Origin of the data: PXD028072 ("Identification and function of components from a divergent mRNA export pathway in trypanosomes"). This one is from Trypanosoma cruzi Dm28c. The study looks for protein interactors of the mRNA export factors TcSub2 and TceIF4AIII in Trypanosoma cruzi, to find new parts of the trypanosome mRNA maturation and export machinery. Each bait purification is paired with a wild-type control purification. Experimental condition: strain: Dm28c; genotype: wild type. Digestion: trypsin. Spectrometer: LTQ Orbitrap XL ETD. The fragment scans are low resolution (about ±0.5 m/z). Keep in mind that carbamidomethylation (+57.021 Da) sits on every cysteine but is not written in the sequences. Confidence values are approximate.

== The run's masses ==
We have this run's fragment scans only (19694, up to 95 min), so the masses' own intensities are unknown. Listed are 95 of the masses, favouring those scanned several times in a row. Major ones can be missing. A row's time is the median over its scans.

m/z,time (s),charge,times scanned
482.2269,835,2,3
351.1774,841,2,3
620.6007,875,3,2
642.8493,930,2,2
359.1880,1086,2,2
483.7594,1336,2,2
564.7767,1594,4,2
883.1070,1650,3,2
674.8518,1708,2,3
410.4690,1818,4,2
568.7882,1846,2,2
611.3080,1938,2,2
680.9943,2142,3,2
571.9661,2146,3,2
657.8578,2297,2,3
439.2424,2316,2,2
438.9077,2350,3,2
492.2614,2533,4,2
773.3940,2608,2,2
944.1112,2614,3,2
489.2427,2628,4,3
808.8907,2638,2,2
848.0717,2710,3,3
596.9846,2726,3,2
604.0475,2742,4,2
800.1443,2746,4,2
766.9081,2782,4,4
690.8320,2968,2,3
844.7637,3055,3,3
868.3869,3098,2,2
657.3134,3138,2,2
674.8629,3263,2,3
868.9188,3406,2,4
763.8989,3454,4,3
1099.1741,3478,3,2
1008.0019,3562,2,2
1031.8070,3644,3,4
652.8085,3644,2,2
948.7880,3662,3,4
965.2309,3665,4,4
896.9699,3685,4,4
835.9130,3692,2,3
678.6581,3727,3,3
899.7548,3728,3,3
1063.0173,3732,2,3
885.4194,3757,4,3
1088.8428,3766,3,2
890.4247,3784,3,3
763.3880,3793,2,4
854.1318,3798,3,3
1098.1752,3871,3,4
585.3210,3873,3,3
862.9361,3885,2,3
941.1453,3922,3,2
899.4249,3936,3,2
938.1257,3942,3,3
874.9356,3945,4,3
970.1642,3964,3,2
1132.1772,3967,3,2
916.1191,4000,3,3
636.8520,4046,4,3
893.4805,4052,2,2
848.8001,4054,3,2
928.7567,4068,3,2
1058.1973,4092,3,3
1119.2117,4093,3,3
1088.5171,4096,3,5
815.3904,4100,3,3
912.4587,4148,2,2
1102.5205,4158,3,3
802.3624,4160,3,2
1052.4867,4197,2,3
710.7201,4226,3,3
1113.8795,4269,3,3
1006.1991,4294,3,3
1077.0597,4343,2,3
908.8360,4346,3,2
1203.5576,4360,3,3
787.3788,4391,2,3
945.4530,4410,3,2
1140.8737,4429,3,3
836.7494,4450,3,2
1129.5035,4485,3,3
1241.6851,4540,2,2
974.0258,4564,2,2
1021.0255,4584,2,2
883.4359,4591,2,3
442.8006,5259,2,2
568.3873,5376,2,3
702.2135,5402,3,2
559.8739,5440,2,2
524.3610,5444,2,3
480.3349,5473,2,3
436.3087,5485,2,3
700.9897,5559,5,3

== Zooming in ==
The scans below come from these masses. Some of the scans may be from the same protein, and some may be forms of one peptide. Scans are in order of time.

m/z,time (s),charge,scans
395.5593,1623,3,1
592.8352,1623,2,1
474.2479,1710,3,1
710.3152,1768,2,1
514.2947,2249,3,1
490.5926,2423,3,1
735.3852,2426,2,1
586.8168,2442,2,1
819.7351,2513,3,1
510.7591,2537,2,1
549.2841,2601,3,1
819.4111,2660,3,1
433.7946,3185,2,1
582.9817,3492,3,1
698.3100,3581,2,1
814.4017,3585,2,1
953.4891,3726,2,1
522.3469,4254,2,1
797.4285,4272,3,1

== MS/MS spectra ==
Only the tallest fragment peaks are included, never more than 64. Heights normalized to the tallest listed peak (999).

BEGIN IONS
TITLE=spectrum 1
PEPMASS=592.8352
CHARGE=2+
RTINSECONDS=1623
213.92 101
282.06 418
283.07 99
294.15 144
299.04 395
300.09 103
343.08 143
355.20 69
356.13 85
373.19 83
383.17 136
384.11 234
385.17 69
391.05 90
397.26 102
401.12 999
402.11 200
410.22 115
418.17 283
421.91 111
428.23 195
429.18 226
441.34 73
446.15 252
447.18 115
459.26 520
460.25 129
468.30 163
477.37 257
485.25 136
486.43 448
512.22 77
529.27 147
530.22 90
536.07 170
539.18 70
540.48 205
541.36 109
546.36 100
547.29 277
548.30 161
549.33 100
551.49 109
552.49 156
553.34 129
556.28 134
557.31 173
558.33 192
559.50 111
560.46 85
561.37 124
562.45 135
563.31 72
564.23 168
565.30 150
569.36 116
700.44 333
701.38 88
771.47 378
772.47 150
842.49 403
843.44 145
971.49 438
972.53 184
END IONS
Rank 1: NVEAAIKPNTK
Conf.: 99%
Peak assignments: y5++ = 294.15 | b3 = 343.08 | b4-NH3 = 397.26 | y8++ = 421.91 | y4-H2O = 441.34 | y4 = 459.26 | y4 13C = 460.25 | b5 = 485.25 | y9++ = 486.43 | y5-H2O = 569.36 | y6 = 700.44 | y6 13C = 701.38 | y7 = 771.47 | y7 13C = 772.47 | y8 = 842.49 | y8 13C = 843.44 | y9 = 971.49 | y9 13C = 972.53

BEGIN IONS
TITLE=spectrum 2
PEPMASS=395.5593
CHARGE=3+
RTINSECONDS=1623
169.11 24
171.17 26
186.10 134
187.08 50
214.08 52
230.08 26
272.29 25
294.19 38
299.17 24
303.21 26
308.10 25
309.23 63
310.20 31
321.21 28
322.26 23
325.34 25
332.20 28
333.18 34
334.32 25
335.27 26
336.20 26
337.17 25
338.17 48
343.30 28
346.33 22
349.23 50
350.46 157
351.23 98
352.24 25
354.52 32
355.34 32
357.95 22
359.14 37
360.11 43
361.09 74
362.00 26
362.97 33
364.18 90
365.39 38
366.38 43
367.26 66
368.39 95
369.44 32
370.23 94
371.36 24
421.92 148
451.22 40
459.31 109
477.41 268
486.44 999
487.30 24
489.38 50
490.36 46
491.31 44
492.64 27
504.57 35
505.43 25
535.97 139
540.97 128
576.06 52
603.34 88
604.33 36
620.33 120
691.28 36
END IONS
Same neutral mass as scan 1, at another charge and at about the same time. The peaks in common include scan 1's b3, y4, y8++ and y9++.
Rank 1: NVEAAIKPNTK
Conf.: 99%
Peak assignments: a2 = 186.10 | b2 = 214.08 | b3 = 343.30 | b7++ = 364.18 | y8++ = 421.92 | y4 = 459.31 | y9-H2O++ = 477.41 | y9++ = 486.44 | y10++ = 535.97

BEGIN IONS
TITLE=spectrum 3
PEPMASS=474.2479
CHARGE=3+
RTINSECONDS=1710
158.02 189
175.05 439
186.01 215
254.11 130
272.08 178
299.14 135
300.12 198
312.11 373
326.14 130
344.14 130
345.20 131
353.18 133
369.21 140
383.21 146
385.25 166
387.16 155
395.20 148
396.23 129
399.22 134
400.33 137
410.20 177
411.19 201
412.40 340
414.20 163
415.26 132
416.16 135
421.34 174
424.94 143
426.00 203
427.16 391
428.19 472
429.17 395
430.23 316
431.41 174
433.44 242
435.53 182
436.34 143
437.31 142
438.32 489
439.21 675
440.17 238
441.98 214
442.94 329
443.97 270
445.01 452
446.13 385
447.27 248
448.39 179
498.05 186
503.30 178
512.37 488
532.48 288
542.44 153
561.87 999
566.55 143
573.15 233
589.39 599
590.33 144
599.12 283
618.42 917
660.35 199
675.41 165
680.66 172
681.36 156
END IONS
Rank 1: ANIVHLSSTADHR
Conf.: 99%
Peak assignments: a2 or y1-NH3 = 158.02 | y1 = 175.05 | b2 = 186.01 | b3 = 299.14 | y2 = 312.11 | y7++ = 387.16 | y3 = 427.16 | y4 or b10++ = 498.05 | y9++ = 512.37 | y10++ = 561.87 | y11++ = 618.42 | y12++ = 675.41

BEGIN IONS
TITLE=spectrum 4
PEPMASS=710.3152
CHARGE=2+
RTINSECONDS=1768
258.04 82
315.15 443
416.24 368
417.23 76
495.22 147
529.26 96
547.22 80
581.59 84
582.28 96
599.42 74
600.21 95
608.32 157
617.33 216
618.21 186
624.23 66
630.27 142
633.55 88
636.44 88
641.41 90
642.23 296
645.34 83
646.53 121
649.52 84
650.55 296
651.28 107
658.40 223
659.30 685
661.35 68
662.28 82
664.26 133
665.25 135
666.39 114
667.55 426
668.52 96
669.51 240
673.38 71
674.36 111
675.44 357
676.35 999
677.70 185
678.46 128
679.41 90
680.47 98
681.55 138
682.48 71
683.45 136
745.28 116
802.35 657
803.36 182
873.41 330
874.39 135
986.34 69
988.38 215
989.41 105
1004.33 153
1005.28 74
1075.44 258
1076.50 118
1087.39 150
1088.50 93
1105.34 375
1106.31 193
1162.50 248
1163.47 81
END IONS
Rank 1: DAASSDAGDDVTPAK
Conf.: 99%
Peak assignments: b3 = 258.04 | y3 = 315.15 | y4 = 416.24 | y4 13C = 417.23 | b6 = 547.22 | b7-H2O = 600.21 | y13++ = 617.33 | y6 = 630.27 | y7 = 745.28 | y8 = 802.35 | y8 13C = 803.36 | y9 = 873.41 | y9 13C = 874.39 | b11-H2O = 986.34 | y10 = 988.38 | y10 13C = 989.41 | b11 = 1004.33 | b11 13C = 1005.28 | y11 = 1075.44 | y11 13C = 1076.50 | b12-H2O = 1087.39 | b12-H2O 13C = 1088.50 | b12 = 1105.34 | b12 13C = 1106.31 | y12 = 1162.50 | y12 13C = 1163.47

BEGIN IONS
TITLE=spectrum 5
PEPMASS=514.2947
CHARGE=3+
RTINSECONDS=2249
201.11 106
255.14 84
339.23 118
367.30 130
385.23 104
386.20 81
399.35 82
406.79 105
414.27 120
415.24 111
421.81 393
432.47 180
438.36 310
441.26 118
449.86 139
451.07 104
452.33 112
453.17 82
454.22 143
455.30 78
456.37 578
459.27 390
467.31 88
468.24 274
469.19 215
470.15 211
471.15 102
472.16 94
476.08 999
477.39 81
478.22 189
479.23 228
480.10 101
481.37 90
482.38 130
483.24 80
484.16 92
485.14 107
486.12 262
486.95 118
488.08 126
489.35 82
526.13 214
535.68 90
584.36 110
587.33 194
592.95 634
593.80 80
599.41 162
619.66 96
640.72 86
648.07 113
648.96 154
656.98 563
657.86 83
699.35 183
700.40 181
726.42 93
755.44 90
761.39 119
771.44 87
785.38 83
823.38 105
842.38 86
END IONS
Compared with scan 2, the neutral mass is about 356.21 Da heavier. The peaks in common include that scan's y4 and y8++. Moved by the same mass: scan 2's b3 to 699.35 (b6 here).
Rank 1: DLKNVEAAIKPNTK
Conf.: 99%
Peak assignments: a2 = 201.11 | b3-H2O = 339.23 | y8++ = 421.81 | y12+++ = 438.36 | y4-H2O = 441.26 | b4-NH3 = 454.22 | y4 = 459.27 | y13+++ = 476.08 | y5 = 587.33 | y11++ = 592.95 | y12++ = 656.98 | b6 = 699.35 | y7 = 771.44 | y8 = 842.38

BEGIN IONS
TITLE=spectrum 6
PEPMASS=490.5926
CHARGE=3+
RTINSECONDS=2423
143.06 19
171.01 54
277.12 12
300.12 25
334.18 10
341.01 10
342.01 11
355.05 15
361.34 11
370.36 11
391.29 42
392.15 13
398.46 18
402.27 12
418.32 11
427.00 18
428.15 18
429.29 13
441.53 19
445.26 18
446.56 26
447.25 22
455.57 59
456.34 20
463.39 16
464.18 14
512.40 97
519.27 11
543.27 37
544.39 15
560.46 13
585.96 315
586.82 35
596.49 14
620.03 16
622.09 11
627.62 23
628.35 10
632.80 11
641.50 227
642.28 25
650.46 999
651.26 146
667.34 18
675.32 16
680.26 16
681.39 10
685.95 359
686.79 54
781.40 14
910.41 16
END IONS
Rank 1: VAEFLETHPAVEK
Conf.: 99%
Peak assignments: b2 = 171.01 | b3 = 300.12 | y7++ = 391.29 | b4 = 447.25 | y9++ = 512.40 | y5 = 543.27 | y5 13C = 544.39 | y10++ = 585.96 | y11-H2O++ = 641.50 | y11++ = 650.46 | y12++ = 685.95

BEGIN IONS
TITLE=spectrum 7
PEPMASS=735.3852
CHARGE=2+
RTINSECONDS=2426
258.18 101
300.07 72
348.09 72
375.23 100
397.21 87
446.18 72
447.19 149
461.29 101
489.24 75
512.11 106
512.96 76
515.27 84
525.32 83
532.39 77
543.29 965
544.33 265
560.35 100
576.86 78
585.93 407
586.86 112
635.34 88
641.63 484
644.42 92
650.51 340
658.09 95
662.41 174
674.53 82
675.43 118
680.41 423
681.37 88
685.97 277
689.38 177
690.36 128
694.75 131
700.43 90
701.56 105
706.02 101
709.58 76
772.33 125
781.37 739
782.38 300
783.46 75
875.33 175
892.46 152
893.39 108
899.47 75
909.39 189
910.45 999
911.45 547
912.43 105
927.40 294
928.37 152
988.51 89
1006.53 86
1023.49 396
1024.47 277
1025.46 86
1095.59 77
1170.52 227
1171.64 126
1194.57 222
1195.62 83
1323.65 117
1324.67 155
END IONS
Same neutral mass as scan 6, in a different charge state and at about the same time. The peaks in common include scan 6's b3, b4, y5, y10++, y11++ and y12++.
Rank 1: VAEFLETHPAVEK
Conf.: 99%
Peak assignments: y2-H2O = 258.18 | b3 = 300.07 | y3 = 375.23 | y4 = 446.18 | b4 = 447.19 | y5-H2O = 525.32 | a5 = 532.39 | y5 = 543.29 | y5 13C = 544.33 | b5 = 560.35 | y10-H2O++ = 576.86 | y10++ = 585.93 | y11++ = 650.51 | b12++ or y6-H2O = 662.41 | y6 = 680.41 | y6 13C = 681.37 | y12++ = 685.97 | b6 = 689.38 | b7-H2O = 772.33 | y7 = 781.37 | y7 13C = 782.38 | y8-H2O = 892.46 | a8 = 899.47 | b8-H2O = 909.39 | y8 = 910.45 | y8 13C = 911.45 | b8 = 927.40 | b8 13C = 928.37 | y9-NH3 or b9-H2O = 1006.53 | y9 = 1023.49 | b10 = 1095.59 | y10 = 1170.52 | y10 13C = 1171.64 | b11 = 1194.57 | b11 13C = 1195.62 | b12 = 1323.65

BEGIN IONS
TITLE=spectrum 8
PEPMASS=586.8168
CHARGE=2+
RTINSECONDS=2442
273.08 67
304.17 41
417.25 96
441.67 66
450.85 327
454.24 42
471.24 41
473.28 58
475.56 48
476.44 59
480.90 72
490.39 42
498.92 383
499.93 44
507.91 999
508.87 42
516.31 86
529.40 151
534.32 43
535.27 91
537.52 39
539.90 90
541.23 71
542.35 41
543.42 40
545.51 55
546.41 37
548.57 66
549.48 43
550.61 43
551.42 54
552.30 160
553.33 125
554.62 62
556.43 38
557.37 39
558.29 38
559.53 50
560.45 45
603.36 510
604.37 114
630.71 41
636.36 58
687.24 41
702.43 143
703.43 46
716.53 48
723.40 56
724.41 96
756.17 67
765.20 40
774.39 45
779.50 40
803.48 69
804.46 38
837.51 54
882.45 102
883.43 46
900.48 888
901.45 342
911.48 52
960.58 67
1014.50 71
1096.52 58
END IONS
Rank 1: SANPTVSVLER
Conf.: 99%
Peak assignments: b3 = 273.08 | y2 = 304.17 | y3 = 417.25 | y8++ = 450.85 | b5-NH3 = 454.24 | b5 = 471.24 | y9-H2O++ = 498.92 | y9++ = 507.91 | y4 = 516.31 | b6-H2O = 552.30 | y5 = 603.36 | y5 13C = 604.37 | y6 = 702.43 | y6 13C = 703.43 | y7 = 803.48 | y7 13C = 804.46 | y8-H2O = 882.45 | y8 = 900.48 | y8 13C = 901.45 | y9 = 1014.50

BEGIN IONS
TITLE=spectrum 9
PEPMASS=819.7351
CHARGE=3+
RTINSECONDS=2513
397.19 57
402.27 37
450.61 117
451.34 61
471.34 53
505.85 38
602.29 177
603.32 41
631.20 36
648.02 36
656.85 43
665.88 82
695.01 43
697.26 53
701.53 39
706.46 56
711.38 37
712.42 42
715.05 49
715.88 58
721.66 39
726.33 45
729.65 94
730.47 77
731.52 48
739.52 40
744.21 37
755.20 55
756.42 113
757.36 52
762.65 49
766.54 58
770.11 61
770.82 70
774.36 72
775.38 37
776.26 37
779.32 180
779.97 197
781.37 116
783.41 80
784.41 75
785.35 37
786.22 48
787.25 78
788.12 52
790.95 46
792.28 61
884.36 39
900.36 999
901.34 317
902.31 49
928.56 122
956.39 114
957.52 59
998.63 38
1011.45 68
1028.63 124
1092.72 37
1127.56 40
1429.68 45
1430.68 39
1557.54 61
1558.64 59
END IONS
Rank 1: MKNEVPVAESSSAVQPPSDDTIR
Conf.: 90%
Peak assignments: y8++ = 450.61 | b5 = 602.29 | b5 13C = 603.32 | b13++ = 665.88 | b15++ = 779.32 | b7-NH3 = 781.37 | y8 = 900.36 | y8 13C = 901.34 | y18++ = 928.56 | b9 = 998.63 | y9-NH3 = 1011.45 | y9 = 1028.63 | y10 = 1127.56 | b14 = 1429.68 | b14 13C = 1430.68

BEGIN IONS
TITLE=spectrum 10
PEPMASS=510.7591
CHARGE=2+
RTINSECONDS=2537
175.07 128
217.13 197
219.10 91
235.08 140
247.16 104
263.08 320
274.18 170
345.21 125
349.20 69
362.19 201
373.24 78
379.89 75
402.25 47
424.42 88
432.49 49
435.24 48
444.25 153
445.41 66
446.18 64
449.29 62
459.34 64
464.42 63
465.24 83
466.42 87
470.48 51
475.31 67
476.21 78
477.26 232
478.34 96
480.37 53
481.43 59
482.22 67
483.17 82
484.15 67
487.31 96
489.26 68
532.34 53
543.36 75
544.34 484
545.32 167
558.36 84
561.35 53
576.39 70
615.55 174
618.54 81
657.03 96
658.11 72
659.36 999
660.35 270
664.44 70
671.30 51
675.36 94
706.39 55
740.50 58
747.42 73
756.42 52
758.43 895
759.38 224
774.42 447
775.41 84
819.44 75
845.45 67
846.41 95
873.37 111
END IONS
Rank 1: FDVDGNVVR
Conf.: 99%
Peak assignments: y1 = 175.07 | a2 = 235.08 | b2 = 263.08 | y2 = 274.18 | b3 = 362.19 | y3 = 373.24 | y7++ = 379.89 | b4 = 477.26 | b4 13C = 478.34 | y4 = 487.31 | y5 = 544.34 | y5 13C = 545.32 | y6 = 659.36 | y6 13C = 660.35 | y7-H2O = 740.50 | b7 = 747.42 | y7 = 758.43 | y7 13C = 759.38 | b8 = 846.41 | y8 = 873.37

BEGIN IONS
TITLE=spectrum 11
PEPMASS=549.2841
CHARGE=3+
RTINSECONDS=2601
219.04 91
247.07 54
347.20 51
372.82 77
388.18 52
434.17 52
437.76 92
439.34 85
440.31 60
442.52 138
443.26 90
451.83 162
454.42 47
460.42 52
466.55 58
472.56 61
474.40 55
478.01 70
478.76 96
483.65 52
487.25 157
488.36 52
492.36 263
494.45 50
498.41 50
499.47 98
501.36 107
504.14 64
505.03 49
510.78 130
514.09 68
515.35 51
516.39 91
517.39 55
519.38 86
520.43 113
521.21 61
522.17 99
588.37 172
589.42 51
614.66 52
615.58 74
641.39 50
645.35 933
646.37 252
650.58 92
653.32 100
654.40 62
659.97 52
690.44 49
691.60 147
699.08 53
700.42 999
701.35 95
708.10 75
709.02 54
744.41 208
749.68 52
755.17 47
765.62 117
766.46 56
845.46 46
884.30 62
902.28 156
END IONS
Rank 1: FVDGHNMTVGGALVTK
Conf.: 99%
Peak assignments: a2 = 219.04 | b2 = 247.07 | y3 = 347.20 | y8++ = 372.82 | b8++ = 451.83 | y4 = 460.42 | b9-H2O++ = 492.36 | b9++ = 501.36 | y6 = 588.37 | y6 13C = 589.42 | y7 = 645.35 | y7 13C = 646.37 | b13++ = 650.58 | b6-NH3 = 653.32 | y14++ = 700.42 | y8 = 744.41 | y9 = 845.46 | b8 = 902.28

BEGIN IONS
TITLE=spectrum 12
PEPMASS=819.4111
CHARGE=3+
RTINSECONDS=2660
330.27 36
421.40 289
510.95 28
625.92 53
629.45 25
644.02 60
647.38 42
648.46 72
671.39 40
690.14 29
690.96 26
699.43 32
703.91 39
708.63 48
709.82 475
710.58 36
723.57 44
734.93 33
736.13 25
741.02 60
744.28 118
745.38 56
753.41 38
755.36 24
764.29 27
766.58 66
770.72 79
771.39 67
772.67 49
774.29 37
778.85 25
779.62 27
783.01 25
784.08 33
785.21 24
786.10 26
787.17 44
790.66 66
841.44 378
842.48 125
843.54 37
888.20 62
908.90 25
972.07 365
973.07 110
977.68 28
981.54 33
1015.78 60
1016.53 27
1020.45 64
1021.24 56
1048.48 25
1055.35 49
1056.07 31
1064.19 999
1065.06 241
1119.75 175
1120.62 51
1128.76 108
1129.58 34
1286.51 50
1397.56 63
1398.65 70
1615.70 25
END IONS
Rank 1: TVEPSPAPHPPQFTEPPTVNASR
Conf.: 90%
Peak assignments: b3 = 330.27 | y8++ = 421.40 | y6 = 647.38 | y20+++ = 709.82 | y7 or b14++ = 744.28 | y8 = 841.44 | y8 13C = 842.48 | y16++ = 888.20 | y18++ = 972.07 | y19++ = 1015.78 | y20++ = 1064.19 | y21-H2O++ = 1119.75 | y21++ = 1128.76 | b15 = 1615.70

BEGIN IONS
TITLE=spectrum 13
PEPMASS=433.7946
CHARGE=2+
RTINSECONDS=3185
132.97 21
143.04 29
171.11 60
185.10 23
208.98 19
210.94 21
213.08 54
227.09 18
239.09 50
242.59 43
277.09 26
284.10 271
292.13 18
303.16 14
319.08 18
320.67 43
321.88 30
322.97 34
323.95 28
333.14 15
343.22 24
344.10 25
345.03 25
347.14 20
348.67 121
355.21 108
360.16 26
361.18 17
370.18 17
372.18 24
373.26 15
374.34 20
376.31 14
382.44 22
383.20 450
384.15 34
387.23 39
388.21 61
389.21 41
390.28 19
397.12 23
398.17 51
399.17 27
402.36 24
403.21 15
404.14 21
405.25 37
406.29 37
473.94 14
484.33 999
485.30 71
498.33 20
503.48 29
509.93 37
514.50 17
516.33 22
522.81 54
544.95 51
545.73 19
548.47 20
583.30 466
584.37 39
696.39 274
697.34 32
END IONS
Rank 1: GLIVPVIR
Conf.: 95%
Peak assignments: a2 = 143.04 | b2 = 171.11 | b3 = 284.10 | y6++ = 348.67 | a4 = 355.21 | b4 = 383.20 | b4 13C = 384.15 | y3 = 387.23 | y4 = 484.33 | y4 13C = 485.30 | y5 = 583.30 | y5 13C = 584.37 | y6 = 696.39 | y6 13C = 697.34

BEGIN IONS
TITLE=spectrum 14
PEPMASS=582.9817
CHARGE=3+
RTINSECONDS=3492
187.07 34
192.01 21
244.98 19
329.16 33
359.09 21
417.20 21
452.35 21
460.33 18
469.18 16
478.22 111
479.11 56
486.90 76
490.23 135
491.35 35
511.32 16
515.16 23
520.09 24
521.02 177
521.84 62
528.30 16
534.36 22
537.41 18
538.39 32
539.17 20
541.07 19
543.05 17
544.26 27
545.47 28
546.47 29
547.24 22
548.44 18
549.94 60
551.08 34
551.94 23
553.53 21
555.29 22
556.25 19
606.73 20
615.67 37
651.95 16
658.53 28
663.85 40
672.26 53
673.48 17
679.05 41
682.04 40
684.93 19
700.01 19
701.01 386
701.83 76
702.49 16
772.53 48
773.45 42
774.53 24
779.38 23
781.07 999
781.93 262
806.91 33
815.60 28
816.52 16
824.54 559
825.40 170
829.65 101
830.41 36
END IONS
Rank 1: VSCGIEEAKDLITALK
Conf.: 99%
Peak assignments: b2 = 187.07 | b3-H2O = 329.16 | y9-H2O++ or y9-NH3++ = 478.22 | y9++ = 486.90 | y14+++ = 521.02 | y13++ = 701.01 | y14++ = 781.07 | y15++ = 824.54

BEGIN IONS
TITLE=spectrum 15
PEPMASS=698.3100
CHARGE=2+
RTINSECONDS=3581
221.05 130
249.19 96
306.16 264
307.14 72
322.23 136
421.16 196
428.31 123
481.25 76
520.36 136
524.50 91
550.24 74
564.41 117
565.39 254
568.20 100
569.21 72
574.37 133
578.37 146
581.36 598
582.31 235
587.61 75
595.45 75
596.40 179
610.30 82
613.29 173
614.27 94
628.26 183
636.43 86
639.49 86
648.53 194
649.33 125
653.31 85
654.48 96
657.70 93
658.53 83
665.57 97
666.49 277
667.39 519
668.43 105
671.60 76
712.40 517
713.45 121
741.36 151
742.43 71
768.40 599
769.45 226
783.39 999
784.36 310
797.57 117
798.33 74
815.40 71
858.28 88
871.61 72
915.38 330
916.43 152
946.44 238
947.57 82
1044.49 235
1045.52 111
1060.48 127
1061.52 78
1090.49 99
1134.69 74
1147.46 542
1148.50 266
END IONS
Rank 1: FGM[Oxidation]EFTFVDMR
Conf.: 95%
Peak assignments: y2 = 306.16 | y3 = 421.16 | b4 = 481.25 | y4 = 520.36 | y9++ = 596.40 | b5-H2O = 610.30 | b5 = 628.26 | y5 = 667.39 | y5 13C = 668.43 | y6 = 768.40 | y6 13C = 769.45 | b7-H2O = 858.28 | y7 = 915.38 | y7 13C = 916.43 | y8 = 1044.49 | y8 13C = 1045.52 | b9 = 1090.49

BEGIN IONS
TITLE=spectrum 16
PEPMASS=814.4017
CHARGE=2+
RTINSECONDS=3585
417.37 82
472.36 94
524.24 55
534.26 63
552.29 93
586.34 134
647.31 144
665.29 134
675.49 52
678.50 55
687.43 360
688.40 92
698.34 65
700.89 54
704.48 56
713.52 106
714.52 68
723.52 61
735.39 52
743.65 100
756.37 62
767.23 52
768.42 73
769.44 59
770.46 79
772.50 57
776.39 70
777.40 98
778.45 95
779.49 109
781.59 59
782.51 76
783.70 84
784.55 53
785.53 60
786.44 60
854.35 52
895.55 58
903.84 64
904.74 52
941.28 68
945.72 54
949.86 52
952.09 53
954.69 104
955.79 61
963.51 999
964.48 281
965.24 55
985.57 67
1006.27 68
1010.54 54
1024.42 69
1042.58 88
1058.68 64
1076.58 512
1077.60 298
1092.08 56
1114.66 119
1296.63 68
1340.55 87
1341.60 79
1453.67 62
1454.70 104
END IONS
Rank 1: SDEGYLFETNAIIR
Conf.: 99%
Peak assignments: y4 = 472.36 | a5 = 524.24 | b5-H2O = 534.26 | b5 = 552.29 | y5 = 586.34 | b6-H2O = 647.31 | b6 = 665.29 | y6 = 687.43 | y6 13C = 688.40 | y12++ = 713.52 | b8 = 941.28 | y8 = 963.51 | y8 13C = 964.48 | b9-H2O = 1024.42 | b9 = 1042.58 | y9-H2O = 1058.68 | y9 = 1076.58 | y9 13C = 1077.60 | y11 = 1296.63 | b12 = 1340.55 | b12 13C = 1341.60 | b13 = 1453.67

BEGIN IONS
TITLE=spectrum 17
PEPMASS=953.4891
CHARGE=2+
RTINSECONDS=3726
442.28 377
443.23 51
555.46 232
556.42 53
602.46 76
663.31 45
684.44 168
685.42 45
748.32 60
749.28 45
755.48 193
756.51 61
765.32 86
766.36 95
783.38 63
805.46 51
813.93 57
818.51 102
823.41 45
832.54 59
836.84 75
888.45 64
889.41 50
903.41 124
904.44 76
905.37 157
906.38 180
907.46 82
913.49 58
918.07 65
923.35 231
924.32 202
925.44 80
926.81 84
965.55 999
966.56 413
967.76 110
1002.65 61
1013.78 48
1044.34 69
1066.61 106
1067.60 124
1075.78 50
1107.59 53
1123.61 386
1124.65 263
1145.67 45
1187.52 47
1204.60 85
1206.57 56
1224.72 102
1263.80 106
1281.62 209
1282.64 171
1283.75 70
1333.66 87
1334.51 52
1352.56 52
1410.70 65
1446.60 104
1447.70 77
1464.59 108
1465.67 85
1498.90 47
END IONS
Rank 1: FNFSEGTGTPLAELPAVR
Conf.: 99%
Peak assignments: y4 = 442.28 | y4 13C = 443.23 | y5 = 555.46 | y5 13C = 556.42 | y6 = 684.44 | y6 13C = 685.42 | y7 = 755.48 | y7 13C = 756.51 | b7-H2O = 765.32 | b7-NH3 = 766.36 | b7 = 783.38 | y16-H2O++ = 813.93 | b8-NH3 = 823.41 | a9 = 913.49 | b9-H2O = 923.35 | y9 = 965.55 | y9 13C = 966.56 | y10 = 1066.61 | y11 = 1123.61 | y11 13C = 1124.65 | b12-H2O = 1204.60 | y12 = 1224.72 | y13-H2O = 1263.80 | y13 = 1281.62 | y13 13C = 1282.64 | b13-H2O = 1333.66 | y14 = 1410.70 | b14-H2O = 1446.60 | b14 = 1464.59 | b14 13C = 1465.67

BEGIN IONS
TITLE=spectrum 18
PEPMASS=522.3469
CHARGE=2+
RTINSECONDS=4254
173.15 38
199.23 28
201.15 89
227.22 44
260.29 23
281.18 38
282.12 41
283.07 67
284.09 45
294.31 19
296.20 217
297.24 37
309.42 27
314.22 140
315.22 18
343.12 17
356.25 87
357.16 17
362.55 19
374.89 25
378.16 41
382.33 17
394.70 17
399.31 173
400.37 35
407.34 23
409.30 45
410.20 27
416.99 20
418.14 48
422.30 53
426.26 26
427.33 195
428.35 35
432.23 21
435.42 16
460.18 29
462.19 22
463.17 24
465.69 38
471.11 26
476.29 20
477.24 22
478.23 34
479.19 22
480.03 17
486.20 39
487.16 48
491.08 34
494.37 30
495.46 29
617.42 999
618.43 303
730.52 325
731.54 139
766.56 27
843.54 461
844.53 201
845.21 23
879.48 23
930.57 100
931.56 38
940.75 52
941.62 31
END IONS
Rank 1: LSLLPLFIK
Conf.: 99%
Peak assignments: a2 = 173.15 | b2 = 201.15 | y2 = 260.29 | b3-H2O = 296.20 | b3 = 314.22 | a4 = 399.31 | y3 = 407.34 | b4-H2O = 409.30 | y7++ = 422.30 | b4 = 427.33 | b4 13C = 428.35 | y5 = 617.42 | y5 13C = 618.43 | y6 = 730.52 | y6 13C = 731.54 | b7-H2O = 766.56 | y7 = 843.54 | y7 13C = 844.53 | y8 = 930.57 | y8 13C = 931.56

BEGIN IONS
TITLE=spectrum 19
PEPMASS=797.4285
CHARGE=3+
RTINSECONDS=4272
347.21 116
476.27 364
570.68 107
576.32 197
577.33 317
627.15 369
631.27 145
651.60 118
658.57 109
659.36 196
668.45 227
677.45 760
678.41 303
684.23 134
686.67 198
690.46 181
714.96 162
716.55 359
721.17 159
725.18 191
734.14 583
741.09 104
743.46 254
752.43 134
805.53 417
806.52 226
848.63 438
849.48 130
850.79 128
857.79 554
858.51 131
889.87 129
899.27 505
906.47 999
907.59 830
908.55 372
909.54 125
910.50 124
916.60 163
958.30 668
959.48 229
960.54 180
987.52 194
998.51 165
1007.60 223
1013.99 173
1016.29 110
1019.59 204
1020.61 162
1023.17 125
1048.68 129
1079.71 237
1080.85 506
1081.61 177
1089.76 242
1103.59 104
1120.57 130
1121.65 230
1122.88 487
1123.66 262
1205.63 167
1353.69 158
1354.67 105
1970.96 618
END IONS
Rank 1: LVFSETPANPTLTLTDLTELSK
Conf.: 99%
Peak assignments: y3 = 347.21 | y4 = 476.27 | b5 = 576.32 | y5 = 577.33 | b12-H2O++ = 627.15 | b6 or b13-H2O++ = 677.45 | b13++ = 686.67 | y6 = 690.46 | y13++ = 716.55 | b14-H2O++ = 734.14 | y7 = 805.53 | y7 13C = 806.52 | y16-H2O++ = 848.63 | b16++ = 850.79 | y16++ = 857.79 | y8 = 906.47 | b18++ = 958.30 | b19-H2O++ or b19-NH3++ = 1013.99 | y19++ = 1016.29 | y9 = 1019.59 | y9 13C = 1020.61 | y20++ = 1089.76 | y10-NH3 = 1103.59 | y10 = 1120.57 | b21++ = 1122.88 | b13-H2O = 1353.69 | b13-H2O 13C = 1354.67

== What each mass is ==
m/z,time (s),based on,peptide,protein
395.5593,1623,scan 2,NVEAAIKPNTK,plant cystathionine gamma-synthase (V5DUQ5)
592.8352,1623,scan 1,NVEAAIKPNTK,plant cystathionine gamma-synthase (V5DUQ5)
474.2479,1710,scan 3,ANIVHLSSTADHR,Dihydrolipoamide acetyltransferase component of pyruvate dehydrogenase complex (V5BJF4)
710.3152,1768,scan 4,DAASSDAGDDVTPAK,Regulatory subunit of protein kinase a-like protein (V5AW13)
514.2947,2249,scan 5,DLKNVEAAIKPNTK,plant cystathionine gamma-synthase (V5DUQ5)
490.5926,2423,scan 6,VAEFLETHPAVEK,plant cystathionine gamma-synthase (V5DUQ5)
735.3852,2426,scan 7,VAEFLETHPAVEK,plant cystathionine gamma-synthase (V5DUQ5)
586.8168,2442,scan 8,SANPTVSVLER,plant cystathionine gamma-synthase (V5DUQ5)
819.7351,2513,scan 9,MKNEVPVAESSSAVQPPSDDTIR,Regulatory subunit of protein kinase a-like protein (V5AW13)
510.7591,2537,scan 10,FDVDGNVVR,Dihydrolipoamide acetyltransferase component of pyruvate dehydrogenase complex (V5BJF4)
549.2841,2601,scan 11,FVDGHNMTVGGALVTK,plant cystathionine gamma-synthase (V5DUQ5)
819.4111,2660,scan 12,TVEPSPAPHPPQFTEPPTVNASR,Regulatory subunit of protein kinase a-like protein (V5AW13)
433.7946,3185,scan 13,GLIVPVIR,Dihydrolipoamide acetyltransferase component of pyruvate dehydrogenase complex (V5BJF4)
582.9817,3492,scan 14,VSCGIEEAKDLITALK,plant cystathionine gamma-synthase (V5DUQ5)
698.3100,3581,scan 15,FGM[Oxidation]EFTFVDMR,plant cystathionine gamma-synthase (V5DUQ5)
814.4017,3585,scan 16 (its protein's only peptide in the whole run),SDEGYLFETNAIIR,Elongation factor 1-gamma (EF-1-gamma) (V5DE18) (rests on one peptide)
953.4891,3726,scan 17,FNFSEGTGTPLAELPAVR,Regulatory subunit of protein kinase a-like protein (V5AW13)
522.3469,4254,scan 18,LSLLPLFIK,Dihydrolipoamide acetyltransferase component of pyruvate dehydrogenase complex (V5BJF4)
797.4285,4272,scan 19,LVFSETPANPTLTLTDLTELSK,plant cystathionine gamma-synthase (V5DUQ5)

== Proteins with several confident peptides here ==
- Scans 1, 2, 5, 6, 7, 8, 11, 14, 15 and 19: 8 peptides of plant cystathionine gamma-synthase (TCDM_00169, V5DUQ5). These scans cover residues 71-81, 137-183, 221-236, 284-296 and 387-402 of its 408 residues.
- Scans 3, 10, 13 and 18: 4 peptides of Dihydrolipoamide acetyltransferase component of pyruvate dehydrogenase complex (TCDM_07278, V5BJF4). These scans cover residues 267-275, 315-322 and 394-415 of its 441 residues.
- Scans 4, 9, 12 and 17: 4 peptides of Regulatory subunit of protein kinase a-like protein (TCDM_06738, V5AW13). These scans cover residues 7-39, 193-215 and 295-317 of its 363 residues.